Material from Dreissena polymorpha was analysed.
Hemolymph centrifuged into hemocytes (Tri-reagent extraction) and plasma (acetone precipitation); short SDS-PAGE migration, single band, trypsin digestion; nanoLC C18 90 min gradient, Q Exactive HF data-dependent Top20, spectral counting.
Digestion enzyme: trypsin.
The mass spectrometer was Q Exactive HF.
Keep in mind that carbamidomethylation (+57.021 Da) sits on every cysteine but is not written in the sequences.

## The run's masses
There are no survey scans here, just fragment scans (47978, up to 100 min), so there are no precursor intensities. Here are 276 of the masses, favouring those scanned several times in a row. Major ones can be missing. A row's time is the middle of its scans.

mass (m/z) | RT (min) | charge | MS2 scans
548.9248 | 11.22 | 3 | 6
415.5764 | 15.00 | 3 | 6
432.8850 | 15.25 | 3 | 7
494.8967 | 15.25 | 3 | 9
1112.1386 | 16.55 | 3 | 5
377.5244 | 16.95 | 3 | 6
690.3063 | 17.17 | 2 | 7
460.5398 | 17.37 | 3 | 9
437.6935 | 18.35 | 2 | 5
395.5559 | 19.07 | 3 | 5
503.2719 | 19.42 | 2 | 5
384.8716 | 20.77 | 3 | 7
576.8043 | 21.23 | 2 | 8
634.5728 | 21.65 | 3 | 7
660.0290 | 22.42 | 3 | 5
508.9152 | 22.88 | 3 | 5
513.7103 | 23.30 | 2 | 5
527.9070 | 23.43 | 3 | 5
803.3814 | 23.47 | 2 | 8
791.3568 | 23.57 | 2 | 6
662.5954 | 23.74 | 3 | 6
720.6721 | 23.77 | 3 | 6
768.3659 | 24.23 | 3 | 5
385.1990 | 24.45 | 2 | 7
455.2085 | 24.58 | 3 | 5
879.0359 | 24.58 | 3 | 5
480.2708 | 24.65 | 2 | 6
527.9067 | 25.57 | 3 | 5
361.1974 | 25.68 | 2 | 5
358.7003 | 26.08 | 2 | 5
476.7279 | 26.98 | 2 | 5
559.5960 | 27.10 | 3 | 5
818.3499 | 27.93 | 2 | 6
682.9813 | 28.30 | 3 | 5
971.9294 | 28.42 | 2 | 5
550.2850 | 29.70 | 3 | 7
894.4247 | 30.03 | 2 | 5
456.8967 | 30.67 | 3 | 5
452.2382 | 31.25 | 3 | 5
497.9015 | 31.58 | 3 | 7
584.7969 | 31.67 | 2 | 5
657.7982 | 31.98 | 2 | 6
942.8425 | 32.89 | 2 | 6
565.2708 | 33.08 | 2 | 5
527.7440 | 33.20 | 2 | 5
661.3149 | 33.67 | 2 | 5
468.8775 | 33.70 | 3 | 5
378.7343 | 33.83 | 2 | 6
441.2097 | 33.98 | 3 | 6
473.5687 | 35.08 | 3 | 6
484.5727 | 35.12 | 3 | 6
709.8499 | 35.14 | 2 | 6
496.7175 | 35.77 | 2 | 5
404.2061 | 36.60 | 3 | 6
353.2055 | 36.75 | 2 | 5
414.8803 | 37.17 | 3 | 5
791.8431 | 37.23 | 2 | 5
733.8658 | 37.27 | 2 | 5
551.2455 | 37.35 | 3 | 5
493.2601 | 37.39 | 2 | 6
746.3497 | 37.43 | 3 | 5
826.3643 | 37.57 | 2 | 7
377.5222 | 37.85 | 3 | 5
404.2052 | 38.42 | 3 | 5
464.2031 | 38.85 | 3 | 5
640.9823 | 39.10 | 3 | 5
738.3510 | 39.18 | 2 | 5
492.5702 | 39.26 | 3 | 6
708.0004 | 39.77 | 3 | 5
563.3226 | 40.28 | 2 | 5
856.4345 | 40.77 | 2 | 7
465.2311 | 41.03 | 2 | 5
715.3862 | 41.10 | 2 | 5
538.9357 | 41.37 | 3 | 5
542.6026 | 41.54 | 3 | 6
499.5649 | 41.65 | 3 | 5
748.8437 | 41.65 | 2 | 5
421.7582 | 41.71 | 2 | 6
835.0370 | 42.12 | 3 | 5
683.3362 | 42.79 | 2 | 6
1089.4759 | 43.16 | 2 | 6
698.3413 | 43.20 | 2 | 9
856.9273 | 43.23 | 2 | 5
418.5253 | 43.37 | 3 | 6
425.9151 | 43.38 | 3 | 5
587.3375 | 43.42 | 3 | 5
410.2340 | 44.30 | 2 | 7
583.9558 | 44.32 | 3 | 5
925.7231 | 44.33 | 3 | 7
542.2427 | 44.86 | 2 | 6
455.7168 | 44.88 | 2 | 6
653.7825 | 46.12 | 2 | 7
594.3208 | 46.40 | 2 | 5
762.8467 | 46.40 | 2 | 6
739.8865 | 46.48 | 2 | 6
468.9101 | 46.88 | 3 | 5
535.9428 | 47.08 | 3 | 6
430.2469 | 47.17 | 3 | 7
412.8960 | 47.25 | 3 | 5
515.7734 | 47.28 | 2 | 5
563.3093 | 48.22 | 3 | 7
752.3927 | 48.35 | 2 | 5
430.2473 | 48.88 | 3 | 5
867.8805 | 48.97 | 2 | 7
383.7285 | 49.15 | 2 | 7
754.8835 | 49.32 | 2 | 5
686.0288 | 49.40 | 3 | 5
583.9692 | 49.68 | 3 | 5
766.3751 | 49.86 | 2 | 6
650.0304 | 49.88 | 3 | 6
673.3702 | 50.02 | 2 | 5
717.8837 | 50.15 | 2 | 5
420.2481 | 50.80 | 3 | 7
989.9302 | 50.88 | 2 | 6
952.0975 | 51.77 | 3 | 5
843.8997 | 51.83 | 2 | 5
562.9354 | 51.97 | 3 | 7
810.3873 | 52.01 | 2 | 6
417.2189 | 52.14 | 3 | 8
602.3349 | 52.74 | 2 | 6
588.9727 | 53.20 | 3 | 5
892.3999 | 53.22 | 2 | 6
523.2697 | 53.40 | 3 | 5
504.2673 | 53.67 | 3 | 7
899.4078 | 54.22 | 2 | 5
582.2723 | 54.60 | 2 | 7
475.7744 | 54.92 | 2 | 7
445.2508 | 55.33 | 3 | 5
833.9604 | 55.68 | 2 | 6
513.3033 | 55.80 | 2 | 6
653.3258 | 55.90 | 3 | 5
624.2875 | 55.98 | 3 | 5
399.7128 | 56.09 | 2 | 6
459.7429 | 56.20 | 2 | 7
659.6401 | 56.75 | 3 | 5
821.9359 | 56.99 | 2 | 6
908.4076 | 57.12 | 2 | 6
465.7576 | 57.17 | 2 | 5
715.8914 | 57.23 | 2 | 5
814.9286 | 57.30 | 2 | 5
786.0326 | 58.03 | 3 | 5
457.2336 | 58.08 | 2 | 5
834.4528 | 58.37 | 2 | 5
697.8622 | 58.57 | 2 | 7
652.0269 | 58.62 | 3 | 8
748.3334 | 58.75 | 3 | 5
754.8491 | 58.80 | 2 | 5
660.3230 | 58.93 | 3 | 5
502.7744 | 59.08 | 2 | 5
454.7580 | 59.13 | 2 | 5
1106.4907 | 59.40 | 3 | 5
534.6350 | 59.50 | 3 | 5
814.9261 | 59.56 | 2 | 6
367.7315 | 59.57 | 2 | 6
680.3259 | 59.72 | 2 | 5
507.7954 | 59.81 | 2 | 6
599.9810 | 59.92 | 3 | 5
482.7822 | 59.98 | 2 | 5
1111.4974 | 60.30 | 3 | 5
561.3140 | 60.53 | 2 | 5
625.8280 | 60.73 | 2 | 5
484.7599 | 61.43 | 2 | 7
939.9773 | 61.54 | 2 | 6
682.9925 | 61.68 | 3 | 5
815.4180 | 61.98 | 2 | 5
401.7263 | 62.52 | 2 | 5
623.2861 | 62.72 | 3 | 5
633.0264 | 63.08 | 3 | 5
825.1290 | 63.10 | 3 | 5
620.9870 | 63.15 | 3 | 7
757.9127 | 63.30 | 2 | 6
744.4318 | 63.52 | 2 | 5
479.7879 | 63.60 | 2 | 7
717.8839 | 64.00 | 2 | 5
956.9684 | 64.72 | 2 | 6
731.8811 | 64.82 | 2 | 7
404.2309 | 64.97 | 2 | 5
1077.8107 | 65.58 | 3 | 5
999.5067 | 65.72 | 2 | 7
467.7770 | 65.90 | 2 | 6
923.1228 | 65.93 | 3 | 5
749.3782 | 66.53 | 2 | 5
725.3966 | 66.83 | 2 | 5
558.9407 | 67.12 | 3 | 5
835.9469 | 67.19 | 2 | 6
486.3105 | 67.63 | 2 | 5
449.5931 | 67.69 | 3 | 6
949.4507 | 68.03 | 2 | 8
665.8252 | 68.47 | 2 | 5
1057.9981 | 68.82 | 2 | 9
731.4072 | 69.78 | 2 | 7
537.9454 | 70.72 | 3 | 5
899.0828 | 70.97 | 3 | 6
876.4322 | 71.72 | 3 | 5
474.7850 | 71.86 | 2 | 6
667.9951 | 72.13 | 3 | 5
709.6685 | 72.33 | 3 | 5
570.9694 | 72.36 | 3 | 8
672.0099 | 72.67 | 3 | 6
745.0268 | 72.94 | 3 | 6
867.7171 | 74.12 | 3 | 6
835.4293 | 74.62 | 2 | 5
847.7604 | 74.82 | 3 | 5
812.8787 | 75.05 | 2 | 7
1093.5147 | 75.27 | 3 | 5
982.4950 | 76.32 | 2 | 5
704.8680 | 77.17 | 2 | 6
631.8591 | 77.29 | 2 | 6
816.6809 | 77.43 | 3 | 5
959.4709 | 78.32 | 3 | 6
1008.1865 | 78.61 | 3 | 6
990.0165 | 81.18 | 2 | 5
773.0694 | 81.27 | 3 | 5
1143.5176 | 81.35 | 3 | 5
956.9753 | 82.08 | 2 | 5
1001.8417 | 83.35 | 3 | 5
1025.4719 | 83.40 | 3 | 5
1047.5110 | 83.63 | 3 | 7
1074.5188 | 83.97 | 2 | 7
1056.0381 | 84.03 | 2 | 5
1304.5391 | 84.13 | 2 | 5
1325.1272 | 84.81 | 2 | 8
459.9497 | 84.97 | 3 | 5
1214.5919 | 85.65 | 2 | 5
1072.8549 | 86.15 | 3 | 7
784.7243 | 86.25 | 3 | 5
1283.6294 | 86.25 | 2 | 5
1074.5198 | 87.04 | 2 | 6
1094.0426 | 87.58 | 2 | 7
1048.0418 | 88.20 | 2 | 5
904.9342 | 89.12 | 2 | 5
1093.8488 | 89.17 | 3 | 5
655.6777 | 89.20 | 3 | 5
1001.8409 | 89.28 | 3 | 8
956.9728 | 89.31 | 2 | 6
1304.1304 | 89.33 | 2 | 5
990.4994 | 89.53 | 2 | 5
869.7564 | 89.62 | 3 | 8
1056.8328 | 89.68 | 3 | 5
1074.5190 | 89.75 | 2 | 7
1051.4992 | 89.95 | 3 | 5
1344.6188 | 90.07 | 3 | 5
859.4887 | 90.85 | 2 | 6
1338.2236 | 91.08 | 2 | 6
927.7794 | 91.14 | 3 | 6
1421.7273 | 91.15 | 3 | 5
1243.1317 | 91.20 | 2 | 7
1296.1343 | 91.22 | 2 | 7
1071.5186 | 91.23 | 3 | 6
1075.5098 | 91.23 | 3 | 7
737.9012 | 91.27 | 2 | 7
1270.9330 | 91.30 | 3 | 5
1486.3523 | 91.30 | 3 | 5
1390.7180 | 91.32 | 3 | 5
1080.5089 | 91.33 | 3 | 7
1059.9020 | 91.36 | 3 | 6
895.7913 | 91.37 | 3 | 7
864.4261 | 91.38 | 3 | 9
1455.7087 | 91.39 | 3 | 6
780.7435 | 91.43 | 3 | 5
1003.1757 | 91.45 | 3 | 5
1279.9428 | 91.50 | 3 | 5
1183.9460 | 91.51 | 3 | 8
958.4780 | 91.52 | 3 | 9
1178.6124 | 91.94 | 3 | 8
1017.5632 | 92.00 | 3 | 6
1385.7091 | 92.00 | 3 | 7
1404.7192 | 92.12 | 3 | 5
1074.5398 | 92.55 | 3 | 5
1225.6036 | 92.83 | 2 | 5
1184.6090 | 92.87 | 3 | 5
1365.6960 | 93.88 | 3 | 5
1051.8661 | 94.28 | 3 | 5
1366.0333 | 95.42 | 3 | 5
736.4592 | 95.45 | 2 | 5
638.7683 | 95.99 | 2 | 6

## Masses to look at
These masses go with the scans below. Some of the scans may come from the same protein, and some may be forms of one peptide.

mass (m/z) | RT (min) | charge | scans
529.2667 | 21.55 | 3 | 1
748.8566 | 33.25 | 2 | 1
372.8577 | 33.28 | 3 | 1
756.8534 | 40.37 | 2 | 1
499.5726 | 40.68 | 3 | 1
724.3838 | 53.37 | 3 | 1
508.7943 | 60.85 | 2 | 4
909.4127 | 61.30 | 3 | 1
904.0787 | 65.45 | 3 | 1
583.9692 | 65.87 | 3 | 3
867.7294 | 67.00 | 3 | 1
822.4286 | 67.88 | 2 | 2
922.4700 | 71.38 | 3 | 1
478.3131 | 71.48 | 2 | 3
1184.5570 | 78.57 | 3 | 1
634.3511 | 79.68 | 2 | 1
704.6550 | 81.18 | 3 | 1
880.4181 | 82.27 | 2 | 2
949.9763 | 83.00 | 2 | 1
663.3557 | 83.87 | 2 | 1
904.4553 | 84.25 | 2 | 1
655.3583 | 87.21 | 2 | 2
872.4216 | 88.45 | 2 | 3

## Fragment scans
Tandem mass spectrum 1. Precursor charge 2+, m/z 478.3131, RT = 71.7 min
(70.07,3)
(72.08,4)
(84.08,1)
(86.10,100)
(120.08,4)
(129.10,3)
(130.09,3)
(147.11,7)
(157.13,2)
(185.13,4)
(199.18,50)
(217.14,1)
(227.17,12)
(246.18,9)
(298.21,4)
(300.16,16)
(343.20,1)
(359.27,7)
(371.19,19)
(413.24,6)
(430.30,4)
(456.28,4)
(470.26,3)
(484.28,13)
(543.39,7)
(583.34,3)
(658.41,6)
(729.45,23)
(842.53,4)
Ion assignments:
- y1 +K, 147.11
- y2 +V, 246.18
- y3 +L, 359.27
- y4 +A, 430.30
- y5 +L, 543.39
- y6 +D, 658.41
- y7 +A, 729.45
- y8 +L, 842.53
- b2 +LL, 227.17
- b3 +A, 298.21
- b4 +D, 413.24
- y1-H2O, 129.10
- y1-NH3, 130.09
- a2, 199.18
- internal LA-CO, 157.13
- internal LA, 185.13
- internal LAD, 300.16
- internal ADLA, 371.19
- imm(V), 72.08
- imm(K-NH3), 84.08
- imm(L/I), 86.10
Best candidate: LLADLALVK
Match probability: 0.99

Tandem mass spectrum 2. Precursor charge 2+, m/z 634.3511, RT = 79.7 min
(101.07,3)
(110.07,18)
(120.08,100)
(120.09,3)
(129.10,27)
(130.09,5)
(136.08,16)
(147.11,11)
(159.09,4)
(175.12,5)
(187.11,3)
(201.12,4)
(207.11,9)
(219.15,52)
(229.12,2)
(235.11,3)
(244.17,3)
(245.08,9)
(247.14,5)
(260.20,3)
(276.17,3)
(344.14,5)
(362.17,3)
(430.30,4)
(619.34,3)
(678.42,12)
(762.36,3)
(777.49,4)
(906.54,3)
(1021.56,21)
Ion assignments:
- y1 +K, 147.11
- y2 +I, 260.20
- y4 +GL, 430.30
- y6 +FT, 678.42
- y7 +V, 777.49
- y8 +E, 906.54
- y9 +D, 1021.56
- b2 +FV, 247.14
- b3 +D, 362.17
- y1-H2O, 129.10
- y1-NH3, 130.09
- a2, 219.15
- internal EV-CO, 201.12
- internal EV, 229.12
- internal DE, 245.08
- internal VDE, 344.14
- imm(F), 120.08
Best candidate: FVDEVFTGLIK
Match probability: 0.99

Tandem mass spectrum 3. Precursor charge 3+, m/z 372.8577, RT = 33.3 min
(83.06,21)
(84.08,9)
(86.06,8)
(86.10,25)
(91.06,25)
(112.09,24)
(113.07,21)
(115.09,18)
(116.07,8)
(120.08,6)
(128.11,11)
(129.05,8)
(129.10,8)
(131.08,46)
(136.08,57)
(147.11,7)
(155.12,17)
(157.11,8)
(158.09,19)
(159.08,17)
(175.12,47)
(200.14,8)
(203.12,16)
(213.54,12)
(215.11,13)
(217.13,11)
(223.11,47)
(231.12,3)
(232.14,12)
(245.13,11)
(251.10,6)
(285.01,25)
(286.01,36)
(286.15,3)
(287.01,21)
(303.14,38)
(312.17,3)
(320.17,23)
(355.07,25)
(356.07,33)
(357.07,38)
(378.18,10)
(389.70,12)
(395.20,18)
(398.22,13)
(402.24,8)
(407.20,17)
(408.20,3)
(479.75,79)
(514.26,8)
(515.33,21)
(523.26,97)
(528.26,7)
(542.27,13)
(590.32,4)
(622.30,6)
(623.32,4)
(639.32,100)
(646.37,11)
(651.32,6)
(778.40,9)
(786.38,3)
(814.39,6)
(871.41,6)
Ion assignments:
- y1 +R, 175.12
- y2 +G, 232.14
- y3 +Y, 395.20
- y4 +F, 542.27
- y5 +P, 639.32
- y5++, 320.17
- y6++ +R, 398.22
- y7++ +Y, 479.75
- y8++ +S, 523.26
- b2 +AS, 159.08
- y1-H2O, 157.11
- y1-NH3, 158.09
- y2-NH3, 215.11
- y3-NH3, 378.18
- y5-NH3, 622.30
- y6-NH3, 778.40
- y6-NH3++, 389.70
- y8-H2O++, 514.26
- a2, 131.08
- internal PF-CO, 217.13
- internal SY-CO, 223.11
- internal PF, 245.13
- internal SY, 251.10
- internal SYR, 407.20
- imm(R-NH3), 112.09
- imm(F), 120.08
- imm(Y), 136.08
Best candidate: ASYRPFYGR
Match probability: 0.99

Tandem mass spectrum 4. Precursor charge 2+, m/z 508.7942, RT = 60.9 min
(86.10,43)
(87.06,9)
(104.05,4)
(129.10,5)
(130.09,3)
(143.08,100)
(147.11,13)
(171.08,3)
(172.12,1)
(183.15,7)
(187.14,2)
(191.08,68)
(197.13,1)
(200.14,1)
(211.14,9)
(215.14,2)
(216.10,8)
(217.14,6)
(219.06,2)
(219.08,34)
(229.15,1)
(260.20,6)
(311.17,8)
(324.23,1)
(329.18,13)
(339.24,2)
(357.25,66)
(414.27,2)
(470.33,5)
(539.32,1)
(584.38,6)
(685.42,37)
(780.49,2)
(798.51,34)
Ion assignments:
- y1 +K, 147.11
- y2 +L, 260.20
- y3 +P, 357.25
- y4 +L, 470.33
- y5 +N, 584.38
- y6 +T, 685.42
- y7 +I, 798.51
- b2 +SM, 219.08
- y1-H2O, 129.10
- y1-NH3, 130.09
- y3-H2O, 339.24
- y7-H2O, 780.49
- a2, 191.08
- internal LP-CO, 183.15
- internal IT-CO, 187.14
- internal IT-H2O, 197.13
- internal LP, 211.14
- internal IT, 215.14
- internal TN, 216.10
- internal ITN-H2O, 311.17
- internal LPL, 324.23
- internal ITN, 329.18
- imm(L/I), 86.10
- imm(N), 87.06
- imm(M), 104.05
Best candidate: SMITNLPLK
Match probability: 0.99

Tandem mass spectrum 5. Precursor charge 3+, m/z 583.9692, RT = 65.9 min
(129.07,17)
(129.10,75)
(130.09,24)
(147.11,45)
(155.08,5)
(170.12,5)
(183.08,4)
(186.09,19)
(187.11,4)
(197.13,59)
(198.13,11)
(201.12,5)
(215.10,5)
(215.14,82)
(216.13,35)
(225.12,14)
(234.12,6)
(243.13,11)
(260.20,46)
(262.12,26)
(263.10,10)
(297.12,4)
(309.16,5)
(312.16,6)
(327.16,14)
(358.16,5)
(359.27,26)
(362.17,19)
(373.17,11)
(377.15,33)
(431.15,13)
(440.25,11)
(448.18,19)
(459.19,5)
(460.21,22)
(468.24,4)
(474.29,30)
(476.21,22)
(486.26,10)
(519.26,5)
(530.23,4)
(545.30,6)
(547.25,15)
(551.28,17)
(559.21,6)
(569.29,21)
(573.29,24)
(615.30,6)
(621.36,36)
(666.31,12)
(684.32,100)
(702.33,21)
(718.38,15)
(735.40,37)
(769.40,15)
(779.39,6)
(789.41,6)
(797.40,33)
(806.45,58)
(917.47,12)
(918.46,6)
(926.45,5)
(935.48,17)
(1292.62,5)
Ion assignments:
- y1 +K, 147.11
- y2 +I, 260.20
- y3 +V, 359.27
- y4 +D, 474.29
- y5 +F, 621.36
- y6 +N, 735.40
- y7 +A, 806.45
- y8 +E, 935.48
- y8++, 468.24
- b2 +EI, 243.13
- b6, 702.33
- y1-H2O, 129.10
- y1-NH3, 130.09
- y6-NH3, 718.38
- y7-NH3, 789.41
- y8-H2O, 917.47
- y8-NH3, 918.46
- b2-H2O, 225.12
- b3-H2O, 312.16
- b4-H2O, 440.25
- b5-H2O, 569.29
- b6-H2O, 684.32
- b7-H2O, 797.40
- b8-H2O, 926.45
- a2, 215.14
- internal AN, 186.09
- internal DV-CO, 187.11
- internal IS, 201.12
- internal DV, 215.10
- internal SK, 216.13
- internal NF-CO, 234.12
- internal NF, 262.12
- internal FD, 263.10
- internal EDL, 358.16
- internal FDV, 362.17
- internal KED, 373.17
- internal NFD, 377.15
- internal ANFD, 448.18
- internal SKED, 460.21
- internal NFDV, 476.21
- internal KEDL, 486.26
Best candidate: EISKEDLEANFDVIK
Match probability: 0.99

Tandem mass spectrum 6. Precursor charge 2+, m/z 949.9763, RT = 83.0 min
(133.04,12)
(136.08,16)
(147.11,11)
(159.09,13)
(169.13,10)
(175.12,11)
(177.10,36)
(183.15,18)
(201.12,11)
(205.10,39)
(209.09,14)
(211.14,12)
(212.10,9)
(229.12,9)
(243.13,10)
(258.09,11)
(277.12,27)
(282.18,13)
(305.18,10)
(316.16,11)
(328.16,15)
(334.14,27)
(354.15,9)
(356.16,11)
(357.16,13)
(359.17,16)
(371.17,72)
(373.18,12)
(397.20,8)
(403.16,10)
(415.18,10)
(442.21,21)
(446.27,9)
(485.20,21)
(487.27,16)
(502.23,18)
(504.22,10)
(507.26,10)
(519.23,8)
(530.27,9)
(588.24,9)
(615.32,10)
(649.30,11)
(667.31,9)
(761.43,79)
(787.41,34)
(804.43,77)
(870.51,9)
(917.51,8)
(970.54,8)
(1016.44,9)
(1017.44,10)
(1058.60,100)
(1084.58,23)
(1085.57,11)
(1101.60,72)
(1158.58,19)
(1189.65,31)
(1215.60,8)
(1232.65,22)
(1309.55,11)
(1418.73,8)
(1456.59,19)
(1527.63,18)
Ion assignments: nothing assigned
Best candidate: no confident match

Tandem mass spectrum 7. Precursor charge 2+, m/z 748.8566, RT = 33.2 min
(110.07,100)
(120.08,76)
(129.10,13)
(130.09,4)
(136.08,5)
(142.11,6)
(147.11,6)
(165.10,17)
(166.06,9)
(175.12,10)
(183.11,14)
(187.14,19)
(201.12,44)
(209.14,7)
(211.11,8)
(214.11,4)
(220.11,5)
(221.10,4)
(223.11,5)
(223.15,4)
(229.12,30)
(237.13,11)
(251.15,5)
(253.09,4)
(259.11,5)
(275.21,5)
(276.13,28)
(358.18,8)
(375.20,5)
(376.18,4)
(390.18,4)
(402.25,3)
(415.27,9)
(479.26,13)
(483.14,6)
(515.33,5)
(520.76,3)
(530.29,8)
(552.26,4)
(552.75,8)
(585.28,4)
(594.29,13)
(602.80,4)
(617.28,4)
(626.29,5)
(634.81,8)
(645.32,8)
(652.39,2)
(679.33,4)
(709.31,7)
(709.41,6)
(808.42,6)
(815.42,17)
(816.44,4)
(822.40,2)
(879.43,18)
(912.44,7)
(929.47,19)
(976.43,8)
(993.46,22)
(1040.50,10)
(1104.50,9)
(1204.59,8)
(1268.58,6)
Ion assignments:
- y1 +K, 147.11
- y2 +K, 275.21
- y4 +GM[Oxidation], 479.26
- y5 +D, 594.29
- y6 +D, 709.31
- y7 +L, 822.40
- y8 +G, 879.43
- y9 +N, 993.46
- y11 +FQ, 1268.58
- y11++, 634.81
- b2 +EV, 229.12
- b3 +F, 376.18
- y1-H2O, 129.10
- y1-NH3, 130.09
- y4-CH4SO, 415.27
- y5-CH4SO, 530.29
- y6-CH4SO, 645.32
- y8-CH4SO, 815.42
- y9-CH4SO, 929.47
- y9-NH3, 976.43
- y10-NH3, 1104.50
- y10-H2O++, 552.26
- y10-NH3++, 552.75
- y11-CH4SO, 1204.59
- y11-CH4SO++, 602.80
- y11-NH3++, 626.29
- b2-H2O, 211.11
- b3-H2O, 358.18
- a2, 201.12
- internal FQ, 276.13
- internal VFQ, 375.20
- internal FQN, 390.18
- imm(F), 120.08
Best candidate: EVFQNGLDDGM[Oxidation]KK
Match probability: 0.99

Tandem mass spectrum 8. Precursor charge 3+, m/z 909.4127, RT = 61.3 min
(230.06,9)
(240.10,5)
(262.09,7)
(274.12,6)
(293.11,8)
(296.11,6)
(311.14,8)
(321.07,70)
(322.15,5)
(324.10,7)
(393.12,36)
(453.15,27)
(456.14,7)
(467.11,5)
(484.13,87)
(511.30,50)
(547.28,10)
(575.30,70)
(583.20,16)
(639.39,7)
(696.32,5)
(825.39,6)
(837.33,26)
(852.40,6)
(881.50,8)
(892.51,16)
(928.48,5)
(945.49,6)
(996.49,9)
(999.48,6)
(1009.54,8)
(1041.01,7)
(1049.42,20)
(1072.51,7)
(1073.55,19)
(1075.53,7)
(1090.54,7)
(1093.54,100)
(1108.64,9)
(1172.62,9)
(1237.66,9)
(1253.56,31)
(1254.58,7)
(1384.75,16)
Ion assignments:
- y2 +M[Oxidation]R, 322.15
- y5 +PGV, 575.30
- y8 +NQK, 945.49
- y9 +Q, 1073.55
- y10 +V, 1172.62
- y17++, 1072.51
- b2 +CC, 321.07
- b3 +Y, 484.13
- b4 +V, 583.20
- y5-CH4SO, 511.30
- y6-CH4SO, 639.39
- y8-CH4SO, 881.50
- y11-CH4SO, 1237.66
- a3, 456.14
Best candidate: CCYVFYEQQFEVQNQKPGVM[Oxidation]R
Match probability: 0.90

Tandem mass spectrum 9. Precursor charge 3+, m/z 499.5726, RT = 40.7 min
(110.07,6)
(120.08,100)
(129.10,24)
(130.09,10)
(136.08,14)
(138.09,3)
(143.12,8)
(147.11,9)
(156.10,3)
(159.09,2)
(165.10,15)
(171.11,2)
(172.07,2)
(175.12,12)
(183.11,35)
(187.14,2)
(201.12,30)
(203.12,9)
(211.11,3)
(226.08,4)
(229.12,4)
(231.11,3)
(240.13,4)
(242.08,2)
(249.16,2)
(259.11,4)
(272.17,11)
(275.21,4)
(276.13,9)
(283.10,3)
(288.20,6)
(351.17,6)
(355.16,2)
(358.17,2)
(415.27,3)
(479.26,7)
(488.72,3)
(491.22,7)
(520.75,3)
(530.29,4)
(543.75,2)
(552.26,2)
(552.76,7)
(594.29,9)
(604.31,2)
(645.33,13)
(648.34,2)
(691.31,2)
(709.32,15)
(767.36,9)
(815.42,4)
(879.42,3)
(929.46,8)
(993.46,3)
Same neutral mass as scan 7, in a different charge state, but 7 min later. The peaks in common include scan 7's b2, y1, y2, y4, y5, y6, y8 and y9.
Ion assignments:
- y1 +K, 147.11
- y2 +K, 275.21
- y4 +GM[Oxidation], 479.26
- y4++, 240.13
- y5 +D, 594.29
- y6 +D, 709.32
- y6++, 355.16
- y8 +GL, 879.42
- y9 +N, 993.46
- b2 +EV, 229.12
- y1-H2O, 129.10
- y1-NH3, 130.09
- y4-CH4SO, 415.27
- y5-CH4SO, 530.29
- y6-H2O, 691.31
- y8-CH4SO, 815.42
- y9-CH4SO, 929.46
- y9-NH3++, 488.72
- y10-H2O++, 552.26
- y10-NH3++, 552.76
- b2-H2O, 211.11
- b3-H2O, 358.17
- a2, 201.12
- internal GL-CO, 143.12
- internal GL, 171.11
- internal NG, 172.07
- internal FQ, 276.13
- imm(F), 120.08
Best candidate: EVFQNGLDDGM[Oxidation]KK
Match probability: 0.99

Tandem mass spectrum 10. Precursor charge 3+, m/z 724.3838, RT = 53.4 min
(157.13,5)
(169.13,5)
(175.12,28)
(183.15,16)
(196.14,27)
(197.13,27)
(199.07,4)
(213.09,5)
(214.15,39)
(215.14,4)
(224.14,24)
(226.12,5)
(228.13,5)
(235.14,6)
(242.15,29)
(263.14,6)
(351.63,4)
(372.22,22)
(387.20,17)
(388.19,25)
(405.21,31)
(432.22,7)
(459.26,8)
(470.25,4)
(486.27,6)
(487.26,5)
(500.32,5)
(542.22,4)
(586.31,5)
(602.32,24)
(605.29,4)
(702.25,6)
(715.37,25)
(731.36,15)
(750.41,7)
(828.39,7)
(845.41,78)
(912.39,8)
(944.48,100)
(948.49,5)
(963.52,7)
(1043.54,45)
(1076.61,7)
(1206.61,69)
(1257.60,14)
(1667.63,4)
Ion assignments: nothing assigned
Best candidate: no peptide assigned
Part of the spectrum fits: QLYVVNEGIQER (2+), giving y1 175.12, b2 242.15, b3 405.21, y3 432.22, y5 602.32, y7 845.41, y8 944.48, y9 1043.54, y10 1206.61

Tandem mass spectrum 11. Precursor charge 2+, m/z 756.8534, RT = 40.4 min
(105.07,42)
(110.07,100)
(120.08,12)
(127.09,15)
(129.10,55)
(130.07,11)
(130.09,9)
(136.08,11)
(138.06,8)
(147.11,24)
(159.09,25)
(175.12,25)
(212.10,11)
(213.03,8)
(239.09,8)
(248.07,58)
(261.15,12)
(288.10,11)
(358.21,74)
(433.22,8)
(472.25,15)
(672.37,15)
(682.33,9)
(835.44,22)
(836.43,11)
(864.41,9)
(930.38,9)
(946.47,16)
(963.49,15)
Ion assignments: nothing assigned
Best candidate: none found

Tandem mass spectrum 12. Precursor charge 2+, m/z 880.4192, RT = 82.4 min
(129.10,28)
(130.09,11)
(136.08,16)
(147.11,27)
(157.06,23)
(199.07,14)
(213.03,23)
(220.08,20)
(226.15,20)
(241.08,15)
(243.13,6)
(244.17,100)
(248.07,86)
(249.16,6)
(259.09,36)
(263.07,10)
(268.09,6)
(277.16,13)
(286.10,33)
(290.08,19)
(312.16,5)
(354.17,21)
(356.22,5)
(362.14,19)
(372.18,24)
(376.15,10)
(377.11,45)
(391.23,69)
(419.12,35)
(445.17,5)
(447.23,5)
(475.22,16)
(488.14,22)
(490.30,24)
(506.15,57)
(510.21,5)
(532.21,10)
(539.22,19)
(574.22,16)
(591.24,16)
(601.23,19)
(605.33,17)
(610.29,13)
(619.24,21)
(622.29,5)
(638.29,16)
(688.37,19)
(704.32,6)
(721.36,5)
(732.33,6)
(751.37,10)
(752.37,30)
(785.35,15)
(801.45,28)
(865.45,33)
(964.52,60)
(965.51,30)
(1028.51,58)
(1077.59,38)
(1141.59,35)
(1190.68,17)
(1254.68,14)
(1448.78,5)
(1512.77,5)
Ion assignments:
- y1 +K, 147.11
- y2 +P, 244.17
- y3 +F, 391.23
- y4 +V, 490.30
- y5 +D, 605.33
- y6 +M[Oxidation], 752.37
- y7 +I, 865.45
- y8 +Y, 1028.51
- y9 +L, 1141.59
- y10 +L, 1254.68
- y12 +EE, 1512.77
- b2 +SC, 248.07
- b3 +E, 377.11
- b4 +E, 506.15
- b5 +L, 619.24
- b6 +L, 732.33
- y1-H2O, 129.10
- y1-NH3, 130.09
- y2-H2O, 226.15
- y6-CH4SO, 688.37
- y7-CH4SO, 801.45
- y8-CH4SO, 964.52
- y9-CH4SO, 1077.59
- y10-CH4SO, 1190.68
- b4-H2O, 488.14
- b5-H2O, 601.23
- a2, 220.08
- a5, 591.24
- internal EE-H2O, 241.08
- internal EL, 243.13
- internal LY-CO, 249.16
- internal EE, 259.09
- internal M[Oxidation]D, 263.07
- internal LY, 277.16
- internal CE, 290.08
- internal EEL-H2O, 354.17
- internal ELL, 356.22
- internal M[Oxidation]DV, 362.14
- internal EEL, 372.18
- internal IM[Oxidation]D, 376.15
- internal CEE, 419.12
- internal IM[Oxidation]DV, 475.22
- internal CEEL, 532.21
- internal YIM[Oxidation]D, 539.22
- imm(Y), 136.08
Best candidate: SCEELLYIM[Oxidation]DVFPK
Match probability: 0.99

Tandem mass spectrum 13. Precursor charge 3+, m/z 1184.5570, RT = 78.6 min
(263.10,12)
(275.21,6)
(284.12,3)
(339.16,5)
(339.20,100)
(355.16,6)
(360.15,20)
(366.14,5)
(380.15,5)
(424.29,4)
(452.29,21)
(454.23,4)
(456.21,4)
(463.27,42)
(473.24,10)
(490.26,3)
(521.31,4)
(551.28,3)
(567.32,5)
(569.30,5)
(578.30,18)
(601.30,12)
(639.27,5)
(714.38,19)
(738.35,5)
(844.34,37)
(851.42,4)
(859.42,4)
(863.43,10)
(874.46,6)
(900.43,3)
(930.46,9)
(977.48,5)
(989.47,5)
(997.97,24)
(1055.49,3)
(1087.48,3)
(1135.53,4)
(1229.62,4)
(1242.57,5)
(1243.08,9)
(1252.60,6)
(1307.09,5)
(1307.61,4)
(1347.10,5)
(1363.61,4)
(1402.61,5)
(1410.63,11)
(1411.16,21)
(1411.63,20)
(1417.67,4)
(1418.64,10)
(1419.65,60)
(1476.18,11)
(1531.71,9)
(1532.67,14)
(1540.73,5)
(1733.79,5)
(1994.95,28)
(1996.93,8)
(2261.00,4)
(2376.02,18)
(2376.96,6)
Ion assignments:
- y2 +KK, 275.21
- y4 +GM, 463.27
- y5 +D, 578.30
- y8 +GLD, 863.43
- y9 +N, 977.48
- y11 +FQ, 1252.60
- y17, 1994.95
- y17++, 997.97
- y18++ +D, 1055.49
- y21++ +TLC, 1242.57
- y22++ +E, 1307.09
- y24++ +PQ, 1419.65
- y25++ +L, 1476.18
- b2 +DF, 263.10
- b3 +P, 360.15
- b4 +L, 473.24
- b5 +Q, 601.30
- b6 +L, 714.38
- y17-NH3++, 989.47
- y24-H2O++, 1410.63
- y26-NH3++, 1531.71
- internal PLQ, 339.20
- internal PQE, 355.16
- internal PQET, 456.21
- internal PQETL, 569.30
- y21++ isotope, 1243.08
Best candidate: DFPLQLPQETLCDPTCREVFQNGLDDGMKK
Match probability: 0.99

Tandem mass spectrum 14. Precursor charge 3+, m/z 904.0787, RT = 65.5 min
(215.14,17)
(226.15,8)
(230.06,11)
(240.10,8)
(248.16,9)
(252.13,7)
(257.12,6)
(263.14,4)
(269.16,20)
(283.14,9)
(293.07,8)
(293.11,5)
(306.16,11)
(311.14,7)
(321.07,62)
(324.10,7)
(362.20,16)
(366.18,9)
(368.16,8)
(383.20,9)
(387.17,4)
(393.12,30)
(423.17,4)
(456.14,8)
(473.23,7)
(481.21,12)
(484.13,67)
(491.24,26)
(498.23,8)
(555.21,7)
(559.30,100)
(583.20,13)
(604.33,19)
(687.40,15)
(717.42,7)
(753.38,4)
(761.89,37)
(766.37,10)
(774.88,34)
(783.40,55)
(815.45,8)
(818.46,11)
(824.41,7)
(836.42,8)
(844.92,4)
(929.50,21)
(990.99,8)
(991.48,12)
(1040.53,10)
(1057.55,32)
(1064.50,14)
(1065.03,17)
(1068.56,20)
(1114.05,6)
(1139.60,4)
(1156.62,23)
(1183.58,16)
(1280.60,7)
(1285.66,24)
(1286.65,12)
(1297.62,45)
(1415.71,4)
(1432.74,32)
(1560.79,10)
Compared with scan 8, this peptide measures about 16.00 Da lighter. The peaks in common include scan 8's b2, b3 and b4. Shifted by that mass: scan 8's y2 to 306.16, y5 to 559.30, y8 to 929.50, y9 to 1057.55, y10 to 1156.62.
Ion assignments:
- y2 +MR, 306.16
- y5 +PGV, 559.30
- y6 +K, 687.40
- y7 +Q, 815.45
- y8 +N, 929.50
- y9 +Q, 1057.55
- y10 +V, 1156.62
- y11 +E, 1285.66
- y12 +F, 1432.74
- y13 +Q, 1560.79
- y14++ +Q, 844.92
- y16++ +YE, 990.99
- y17++ +F, 1064.50
- y18++ +V, 1114.05
- b2 +CC, 321.07
- b3 +Y, 484.13
- b4 +V, 583.20
- y9-NH3, 1040.53
- y10-NH3, 1139.60
- y12-NH3, 1415.71
- y14-NH3++, 836.42
- a2, 293.07
- a3, 456.14
- a4, 555.21
- internal KP, 226.15
- internal QQ, 257.12
- internal YV, 263.14
- internal FY-CO, 283.14
- internal YE, 293.11
- internal FY, 311.14
- internal CY, 324.10
- internal CYV, 423.17
- y16++ isotope, 991.48
Best candidate: CCYVFYEQQFEVQNQKPGVMR
Match probability: 0.99

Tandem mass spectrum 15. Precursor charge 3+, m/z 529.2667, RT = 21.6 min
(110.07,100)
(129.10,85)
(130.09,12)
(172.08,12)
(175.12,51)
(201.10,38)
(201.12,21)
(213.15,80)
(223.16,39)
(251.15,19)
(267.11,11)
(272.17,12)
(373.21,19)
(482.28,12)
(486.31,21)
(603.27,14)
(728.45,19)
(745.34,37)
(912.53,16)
Ion assignments:
- y1 +R, 175.12
- y2 +P, 272.17
- y3 +T, 373.21
- y4 +L, 486.31
- y6 +NK, 728.45
- y8 +PS, 912.53
- b2 +HL, 251.15
- a2, 223.16
- imm(H), 110.07
Best candidate: HLM[Oxidation]EM[Oxidation]PSNKLTPR
Match probability: 0.99

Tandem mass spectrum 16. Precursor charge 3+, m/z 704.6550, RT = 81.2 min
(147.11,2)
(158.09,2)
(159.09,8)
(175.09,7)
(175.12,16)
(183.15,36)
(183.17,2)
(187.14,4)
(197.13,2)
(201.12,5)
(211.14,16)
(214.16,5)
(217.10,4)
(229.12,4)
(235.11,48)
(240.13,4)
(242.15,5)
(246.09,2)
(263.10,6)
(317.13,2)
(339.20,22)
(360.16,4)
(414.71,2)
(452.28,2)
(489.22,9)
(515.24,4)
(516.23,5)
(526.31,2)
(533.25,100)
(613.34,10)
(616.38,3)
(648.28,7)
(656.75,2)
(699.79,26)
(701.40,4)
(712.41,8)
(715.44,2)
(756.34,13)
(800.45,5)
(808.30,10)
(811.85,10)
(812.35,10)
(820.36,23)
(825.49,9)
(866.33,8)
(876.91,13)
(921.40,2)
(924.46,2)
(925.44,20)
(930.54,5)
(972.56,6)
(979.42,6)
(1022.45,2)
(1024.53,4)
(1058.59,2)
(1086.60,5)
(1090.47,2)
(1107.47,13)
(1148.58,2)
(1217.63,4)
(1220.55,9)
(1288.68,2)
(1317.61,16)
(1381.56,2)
Against scan 13, this peptide measures about 1439.71 Da lighter. Shared peaks include that scan's b2 and b3. Moved by the same mass, divided by the ion's charge: that scan's y24++ to 699.79 (y11++ here), y25++ to 756.34 (y12++ here).
Ion assignments:
- y1 +R, 175.12
- y4 +PTC, 533.25
- y5 +D, 648.28
- y6 +C, 808.30
- y7 +L, 921.40
- y11++, 699.79
- y12++ +L, 756.34
- y13++ +Q, 820.36
- y14++ +L, 876.91
- y15++ +P, 925.44
- b2 +DF, 263.10
- b3 +P, 360.16
- y1-NH3, 158.09
- y4-H2O, 515.24
- y4-NH3, 516.23
- y11-NH3, 1381.56
- y13-NH3++, 811.85
- a2, 235.11
- internal PL-CO, 183.15
- internal PL, 211.14
- internal LQ-CO, 214.16
- internal LQ, 242.15
- internal PLQ, 339.20
- internal PLQL, 452.28
Best candidate: DFPLQLPQETLCDPTCR + a sodium ion in place of a proton (+21.982 Da) (site open)
Match probability: 0.90

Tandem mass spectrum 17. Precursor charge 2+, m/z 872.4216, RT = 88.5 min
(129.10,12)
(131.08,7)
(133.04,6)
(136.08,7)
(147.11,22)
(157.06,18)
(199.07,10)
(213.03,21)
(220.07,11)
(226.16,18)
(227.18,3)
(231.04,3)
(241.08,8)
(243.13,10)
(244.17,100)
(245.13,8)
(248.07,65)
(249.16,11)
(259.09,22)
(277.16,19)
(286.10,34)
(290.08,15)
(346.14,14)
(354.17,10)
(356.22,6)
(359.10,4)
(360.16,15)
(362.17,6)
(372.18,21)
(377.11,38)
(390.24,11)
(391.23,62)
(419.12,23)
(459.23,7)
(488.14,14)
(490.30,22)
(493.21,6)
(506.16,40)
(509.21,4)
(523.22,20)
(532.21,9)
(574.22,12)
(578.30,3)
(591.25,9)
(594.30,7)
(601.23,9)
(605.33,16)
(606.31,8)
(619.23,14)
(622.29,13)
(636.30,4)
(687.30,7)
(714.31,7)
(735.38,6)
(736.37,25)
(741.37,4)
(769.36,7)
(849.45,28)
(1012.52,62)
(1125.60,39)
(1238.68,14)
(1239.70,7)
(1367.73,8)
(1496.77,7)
Against scan 12, the neutral mass is about 16.00 Da lighter. The peaks in common include scan 12's b2, b3, b4, y1, y2, y3, y4 and y5. Moved by the same mass: that scan's y6 to 736.37, y7 to 849.45, y8 to 1012.52, y9 to 1125.60, y10 to 1238.68.
Ion assignments:
- y1 +K, 147.11
- y2 +P, 244.17
- y3 +F, 391.23
- y4 +V, 490.30
- y5 +D, 605.33
- y6 +M, 736.37
- y7 +I, 849.45
- y8 +Y, 1012.52
- y9 +L, 1125.60
- y10 +L, 1238.68
- y11 +E, 1367.73
- y12 +E, 1496.77
- b2 +SC, 248.07
- b3 +E, 377.11
- b4 +E, 506.16
- y1-H2O, 129.10
- y2-H2O, 226.16
- b3-H2O, 359.10
- b4-H2O, 488.14
- b5-H2O, 601.23
- b6-H2O, 714.31
- a2, 220.07
- internal LL, 227.18
- internal EE-H2O, 241.08
- internal EL, 243.13
- internal IM, 245.13
- internal LY-CO, 249.16
- internal EE, 259.09
- internal LY, 277.16
- internal CE, 290.08
- internal MDV, 346.14
- internal EEL-H2O, 354.17
- internal ELL, 356.22
- internal IMD, 360.16
- internal DVF, 362.17
- internal EEL, 372.18
- internal LLY, 390.24
- internal CEE, 419.12
- internal IMDV, 459.23
- internal MDVF, 493.21
- internal YIMD, 523.22
- internal CEEL, 532.21
- imm(C(cam)), 133.04
- imm(Y), 136.08
Best candidate: SCEELLYIMDVFPK
Match probability: 0.99

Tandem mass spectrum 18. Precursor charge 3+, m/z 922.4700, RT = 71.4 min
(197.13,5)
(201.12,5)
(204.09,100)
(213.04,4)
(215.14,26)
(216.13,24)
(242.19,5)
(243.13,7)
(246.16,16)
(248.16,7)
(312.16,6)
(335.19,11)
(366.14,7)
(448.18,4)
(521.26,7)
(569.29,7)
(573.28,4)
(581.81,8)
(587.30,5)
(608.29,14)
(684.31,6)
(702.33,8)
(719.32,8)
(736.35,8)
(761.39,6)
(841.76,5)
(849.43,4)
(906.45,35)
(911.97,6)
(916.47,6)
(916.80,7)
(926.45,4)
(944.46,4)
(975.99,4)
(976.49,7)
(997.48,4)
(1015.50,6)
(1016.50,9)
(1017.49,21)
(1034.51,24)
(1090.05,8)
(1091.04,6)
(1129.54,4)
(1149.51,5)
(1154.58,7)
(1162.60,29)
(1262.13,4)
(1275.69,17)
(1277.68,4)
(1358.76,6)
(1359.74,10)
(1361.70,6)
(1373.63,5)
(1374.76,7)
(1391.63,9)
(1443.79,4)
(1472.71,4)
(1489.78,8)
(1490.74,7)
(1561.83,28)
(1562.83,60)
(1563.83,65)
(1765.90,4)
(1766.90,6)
Relative to scan 5, the neutral mass is about 1015.50 Da heavier. The peaks in common include scan 5's b2 and b6. Shifted by that mass, divided by the ion's charge: that scan's y1 to 1162.60 (y11 here), y2 to 1275.69 (y12 here), y3 to 1374.76 (y13 here), y4 to 1489.78 (y14 here), y8++ to 975.99 (y18++ here).
Ion assignments:
- y2 +TK, 248.16
- y3 +S, 335.19
- y5 +GE, 521.26
- y6 +S, 608.29
- y7 +Q, 736.35
- y8 +I, 849.43
- y9 +G, 906.45
- y10 +Q, 1034.51
- y11 +K, 1162.60
- y11++, 581.81
- y12 +I, 1275.69
- y13 +V, 1374.76
- y14 +D, 1489.78
- y18++, 975.99
- y20++ +DL, 1090.05
- y21++ +E, 1154.58
- y23++ +SK, 1262.13
- y23+++, 841.76
- b2 +EI, 243.13
- b5 +SKE, 587.30
- b6 +D, 702.33
- b8 +LE, 944.46
- b9 +A, 1015.50
- b10 +N, 1129.54
- b12 +FD, 1391.63
- y7-NH3, 719.32
- y10-H2O, 1016.50
- y10-NH3, 1017.49
- b3-H2O, 312.16
- b5-H2O, 569.29
- b6-H2O, 684.31
- b8-H2O, 926.45
- b9-H2O, 997.48
- b12-H2O, 1373.63
- b13-H2O, 1472.71
- a2, 215.14
- precursor-H2O+++, 916.47
- precursor-NH3+++, 916.80
- internal IS, 201.12
- internal SK, 216.13
- internal IK, 242.19
- internal ANFD, 448.18
Best candidate: EISKEDLEANFDVIKQGIQSGESTK
Match probability: 0.99

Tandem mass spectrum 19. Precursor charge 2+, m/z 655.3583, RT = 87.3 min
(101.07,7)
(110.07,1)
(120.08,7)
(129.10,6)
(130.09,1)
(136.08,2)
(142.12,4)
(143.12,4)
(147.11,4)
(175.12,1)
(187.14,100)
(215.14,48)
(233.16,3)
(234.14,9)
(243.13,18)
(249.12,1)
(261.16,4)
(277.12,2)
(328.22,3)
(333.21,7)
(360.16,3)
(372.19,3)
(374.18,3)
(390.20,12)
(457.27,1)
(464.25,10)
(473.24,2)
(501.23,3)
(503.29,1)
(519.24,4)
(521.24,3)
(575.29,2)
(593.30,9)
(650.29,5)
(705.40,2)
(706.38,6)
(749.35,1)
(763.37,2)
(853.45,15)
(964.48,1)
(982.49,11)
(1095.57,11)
Ion assignments:
- y1 +K, 147.11
- y2 +S, 234.14
- y3 +V, 333.21
- y4 +M, 464.25
- y5 +E, 593.30
- y6 +I, 706.38
- y7 +F, 853.45
- y8 +E, 982.49
- y9 +I, 1095.57
- b2 +TI, 215.14
- b3 +I, 328.22
- b4 +E, 457.27
- y1-H2O, 129.10
- y1-NH3, 130.09
- y5-H2O, 575.29
- y8-H2O, 964.48
- a2, 187.14
- internal FI-CO, 233.16
- internal IE, 243.13
- internal EF-CO, 249.12
- internal FI, 261.16
- internal EF, 277.12
- internal EMV, 360.16
- internal IEF-H2O, 372.19
- internal IEM, 374.18
- internal IEF, 390.20
- internal IIEF, 503.29
- internal EFIE, 519.24
- internal FIEM, 521.24
- imm(F), 120.08
Best candidate: TIIEFIEMVSK
Match probability: 0.99

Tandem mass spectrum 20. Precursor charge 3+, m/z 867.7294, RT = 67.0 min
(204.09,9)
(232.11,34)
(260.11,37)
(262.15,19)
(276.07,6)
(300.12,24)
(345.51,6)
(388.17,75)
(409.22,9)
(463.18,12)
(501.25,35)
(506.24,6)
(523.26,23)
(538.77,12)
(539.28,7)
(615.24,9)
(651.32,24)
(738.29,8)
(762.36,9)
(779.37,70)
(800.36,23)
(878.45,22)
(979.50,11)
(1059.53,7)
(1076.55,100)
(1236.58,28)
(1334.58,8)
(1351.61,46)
Ion assignments:
- y2 +SR, 262.15
- y3 +F, 409.22
- y4 +N, 523.26
- y5 +Q, 651.32
- y6 +Q, 779.37
- y7 +V, 878.45
- y8 +T, 979.50
- y9 +P, 1076.55
- y9++, 538.77
- y10 +C, 1236.58
- y11 +D, 1351.61
- b2 +CV, 260.11
- b3 +Q, 388.17
- b4 +L, 501.25
- b7 +PSD, 800.36
- y4-NH3, 506.24
- y6-NH3, 762.36
- y9-NH3, 1059.53
- y11-NH3, 1334.58
- a2, 232.11
- internal DC, 276.07
- internal PSD, 300.12
- internal PSDY, 463.18
Best candidate: CVQLPSDYSTVDCPTVQQNFSR
Match probability: 0.99

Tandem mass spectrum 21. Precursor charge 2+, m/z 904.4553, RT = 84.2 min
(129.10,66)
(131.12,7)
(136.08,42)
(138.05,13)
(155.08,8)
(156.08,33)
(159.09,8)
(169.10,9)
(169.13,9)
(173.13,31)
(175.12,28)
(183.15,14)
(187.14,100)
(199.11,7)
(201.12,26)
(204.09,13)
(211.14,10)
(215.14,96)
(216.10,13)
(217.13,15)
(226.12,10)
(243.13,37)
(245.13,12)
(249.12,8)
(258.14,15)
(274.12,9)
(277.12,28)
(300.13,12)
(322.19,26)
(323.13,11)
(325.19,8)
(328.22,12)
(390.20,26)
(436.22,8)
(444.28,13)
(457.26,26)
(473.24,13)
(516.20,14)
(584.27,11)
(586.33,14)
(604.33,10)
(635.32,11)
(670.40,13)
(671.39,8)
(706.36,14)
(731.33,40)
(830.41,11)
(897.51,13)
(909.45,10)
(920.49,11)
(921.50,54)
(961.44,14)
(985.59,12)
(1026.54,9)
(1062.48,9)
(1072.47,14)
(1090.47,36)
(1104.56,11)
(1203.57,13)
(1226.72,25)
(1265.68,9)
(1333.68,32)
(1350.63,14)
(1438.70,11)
Ion assignments:
- y1 +H, 156.08
- y3 +GS, 300.13
- y5 +SE, 516.20
- y7 +SK, 731.33
- y8 +V, 830.41
- y9 +M, 961.44
- y10 +E, 1090.47
- y11 +I, 1203.57
- y12 +F, 1350.63
- b2 +TI, 215.14
- b3 +I, 328.22
- b4 +E, 457.26
- b5 +F, 604.33
- y10-H2O, 1072.47
- b5-H2O, 586.33
- a2, 187.14
- internal IEF, 390.20
- internal IEMV, 473.24
Best candidate: TIIEFIEMVSKSEGSH selected as M+1
Match probability: 0.99

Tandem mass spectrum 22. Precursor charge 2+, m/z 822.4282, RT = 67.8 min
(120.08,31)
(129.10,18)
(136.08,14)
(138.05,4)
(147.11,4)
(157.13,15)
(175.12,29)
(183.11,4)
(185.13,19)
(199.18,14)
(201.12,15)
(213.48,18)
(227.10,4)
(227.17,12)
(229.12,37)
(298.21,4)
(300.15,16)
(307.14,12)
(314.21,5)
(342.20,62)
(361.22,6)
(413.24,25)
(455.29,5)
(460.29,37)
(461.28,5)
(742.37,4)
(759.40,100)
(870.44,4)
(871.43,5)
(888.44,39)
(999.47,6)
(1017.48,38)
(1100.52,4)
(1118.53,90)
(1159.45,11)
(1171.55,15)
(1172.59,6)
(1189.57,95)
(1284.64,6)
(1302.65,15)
Ion assignments:
- y1 +R, 175.12
- y3 +SV, 361.22
- y4 +V, 460.29
- y7 +PSD, 759.40
- y8 +E, 888.44
- y9 +E, 1017.48
- y10 +T, 1118.53
- y11 +A, 1189.57
- y12 +L, 1302.65
- b2 +LD, 229.12
- b3 +I, 342.20
- b4 +L, 455.29
- y7-NH3, 742.37
- y8-H2O, 870.44
- y9-H2O, 999.47
- y10-H2O, 1100.52
- y11-H2O, 1171.55
- y12-H2O, 1284.64
- a2, 201.12
- a3, 314.21
- internal LA-CO, 157.13
- internal LA, 185.13
- internal IL-CO, 199.18
- internal EP, 227.10
- internal IL, 227.17
- internal ILA, 298.21
- internal DILA, 413.24
Best candidate: LDILATEEPSDVSVR
Match probability: 0.99

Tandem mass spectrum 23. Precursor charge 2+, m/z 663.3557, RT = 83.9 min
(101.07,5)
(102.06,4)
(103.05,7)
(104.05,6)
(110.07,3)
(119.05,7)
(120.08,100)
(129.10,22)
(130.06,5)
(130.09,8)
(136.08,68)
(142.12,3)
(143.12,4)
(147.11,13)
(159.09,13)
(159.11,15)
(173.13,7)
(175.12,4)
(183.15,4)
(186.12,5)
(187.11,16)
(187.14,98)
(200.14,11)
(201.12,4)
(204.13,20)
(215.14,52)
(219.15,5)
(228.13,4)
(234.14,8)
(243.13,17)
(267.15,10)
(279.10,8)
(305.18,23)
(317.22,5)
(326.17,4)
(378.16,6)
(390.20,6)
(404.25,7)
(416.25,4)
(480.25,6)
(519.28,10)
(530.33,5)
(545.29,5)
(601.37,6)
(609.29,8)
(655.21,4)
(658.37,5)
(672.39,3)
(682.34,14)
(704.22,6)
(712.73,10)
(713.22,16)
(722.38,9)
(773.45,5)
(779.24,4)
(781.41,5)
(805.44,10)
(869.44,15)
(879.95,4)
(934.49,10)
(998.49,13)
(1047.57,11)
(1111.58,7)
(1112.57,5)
Compared with scan 19, this peptide measures about 15.99 Da heavier. The peaks in common include scan 19's b2, y1 and y2. Moved by the same mass: that scan's y4 to 480.25, y5 to 609.29, y6 to 722.38, y7 to 869.44, y8 to 998.49.
Ion assignments:
- y1 +K, 147.11
- y2 +S, 234.14
- y4 +M[Oxidation]V, 480.25
- y5 +E, 609.29
- y6 +I, 722.38
- y7 +F, 869.44
- y8 +E, 998.49
- b2 +TI, 215.14
- y1-H2O, 129.10
- y1-NH3, 130.09
- y4-CH4SO, 416.25
- y5-CH4SO, 545.29
- y6-CH4SO, 658.37
- y7-CH4SO, 805.44
- y8-CH4SO, 934.49
- y9-CH4SO, 1047.57
- a2, 187.14
- internal VS-CO, 159.11
- internal VS, 187.11
- internal IE, 243.13
- internal IEF, 390.20
- imm(E), 102.06
- imm(M), 104.05
- imm(F), 120.08
Best candidate: TIIEFIEM[Oxidation]VSK
Match probability: 0.99

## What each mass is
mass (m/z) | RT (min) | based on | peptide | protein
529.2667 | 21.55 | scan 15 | HLM[Oxidation]EM[Oxidation]PSNKLTPR | Cytosol aminopeptidase (A0A9D4IYI9)
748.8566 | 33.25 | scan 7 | EVFQNGLDDGM[Oxidation]KK | Uncharacterized protein (A0A9D4LUD5)
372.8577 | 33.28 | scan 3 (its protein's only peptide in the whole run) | ASYRPFYGR | Sushi domain-containing protein (A0A9D4FIF1) (rests on one peptide)
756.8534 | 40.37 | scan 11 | unassigned | -
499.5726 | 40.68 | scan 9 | EVFQNGLDDGM[Oxidation]KK | Uncharacterized protein (A0A9D4LUD5)
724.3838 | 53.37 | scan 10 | unassigned | -
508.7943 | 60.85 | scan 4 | SMITNLPLK | Uncharacterized protein (A0A9D4LUD5)
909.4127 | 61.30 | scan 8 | CCYVFYEQQFEVQNQKPGVM[Oxidation]R | Alpha-macroglobulin receptor-binding domain-containing protein (A0A9D4EEW2)
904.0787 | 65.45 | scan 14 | CCYVFYEQQFEVQNQKPGVMR | Alpha-macroglobulin receptor-binding domain-containing protein (A0A9D4EEW2)
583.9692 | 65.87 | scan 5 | EISKEDLEANFDVIK | Uncharacterized protein (A0A9D4LUD5)
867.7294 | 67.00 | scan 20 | CVQLPSDYSTVDCPTVQQNFSR | Uncharacterized protein (A0A9D4LUD5)
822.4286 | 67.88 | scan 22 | LDILATEEPSDVSVR | Alpha-macroglobulin receptor-binding domain-containing protein (A0A9D4EEW2)
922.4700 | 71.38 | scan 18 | EISKEDLEANFDVIKQGIQSGESTK | Uncharacterized protein (A0A9D4LUD5)
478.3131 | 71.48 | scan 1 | LLADLALVK | Alpha-macroglobulin receptor-binding domain-containing protein (A0A9D4EEW2)
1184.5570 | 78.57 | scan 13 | DFPLQLPQETLCDPTCREVFQNGLDDGMKK | Uncharacterized protein (A0A9D4LUD5)
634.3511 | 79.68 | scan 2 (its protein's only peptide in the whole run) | FVDEVFTGLIK | UNC-45/Cro1/She4 central domain-containing protein (A0A9D3YZN4) (rests on one peptide)
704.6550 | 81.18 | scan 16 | DFPLQLPQETLCDPTCR + a sodium ion in place of a proton (+21.982 Da) (site open) | Uncharacterized protein (A0A9D4LUD5)
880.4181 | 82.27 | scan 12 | SCEELLYIM[Oxidation]DVFPK | Uncharacterized protein (A0A9D4LUD5)
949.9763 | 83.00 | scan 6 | unassigned | -
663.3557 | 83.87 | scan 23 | TIIEFIEM[Oxidation]VSK | Cytosol aminopeptidase (A0A9D4IYI9)
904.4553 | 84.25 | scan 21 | TIIEFIEMVSKSEGSH selected as M+1 | Cytosol aminopeptidase (A0A9D4IYI9)
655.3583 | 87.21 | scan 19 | TIIEFIEMVSK | Cytosol aminopeptidase (A0A9D4IYI9)
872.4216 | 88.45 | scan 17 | SCEELLYIMDVFPK | Uncharacterized protein (A0A9D4LUD5)

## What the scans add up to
- Scans 1, 8, 14 and 22: 3 peptides of Alpha-macroglobulin receptor-binding domain-containing protein (DPMN_178359, A0A9D4EEW2). These scans cover residues 71-79, 168-182 and 297-317 of its 378 residues.
- Scans 4, 5, 7, 9, 12, 13, 16, 17, 18 and 20: 8 peptides of Uncharacterized protein (DPMN_026951, A0A9D4LUD5). These scans cover residues 9-22, 32-53, 61-90, 114-122 and 126-150 of its 326 residues.
- Scans 15, 19, 21 and 23: 3 peptides of Cytosol aminopeptidase (DPMN_167154, A0A9D4IYI9). These scans cover residues 185-197 and 490-505 of its 505 residues.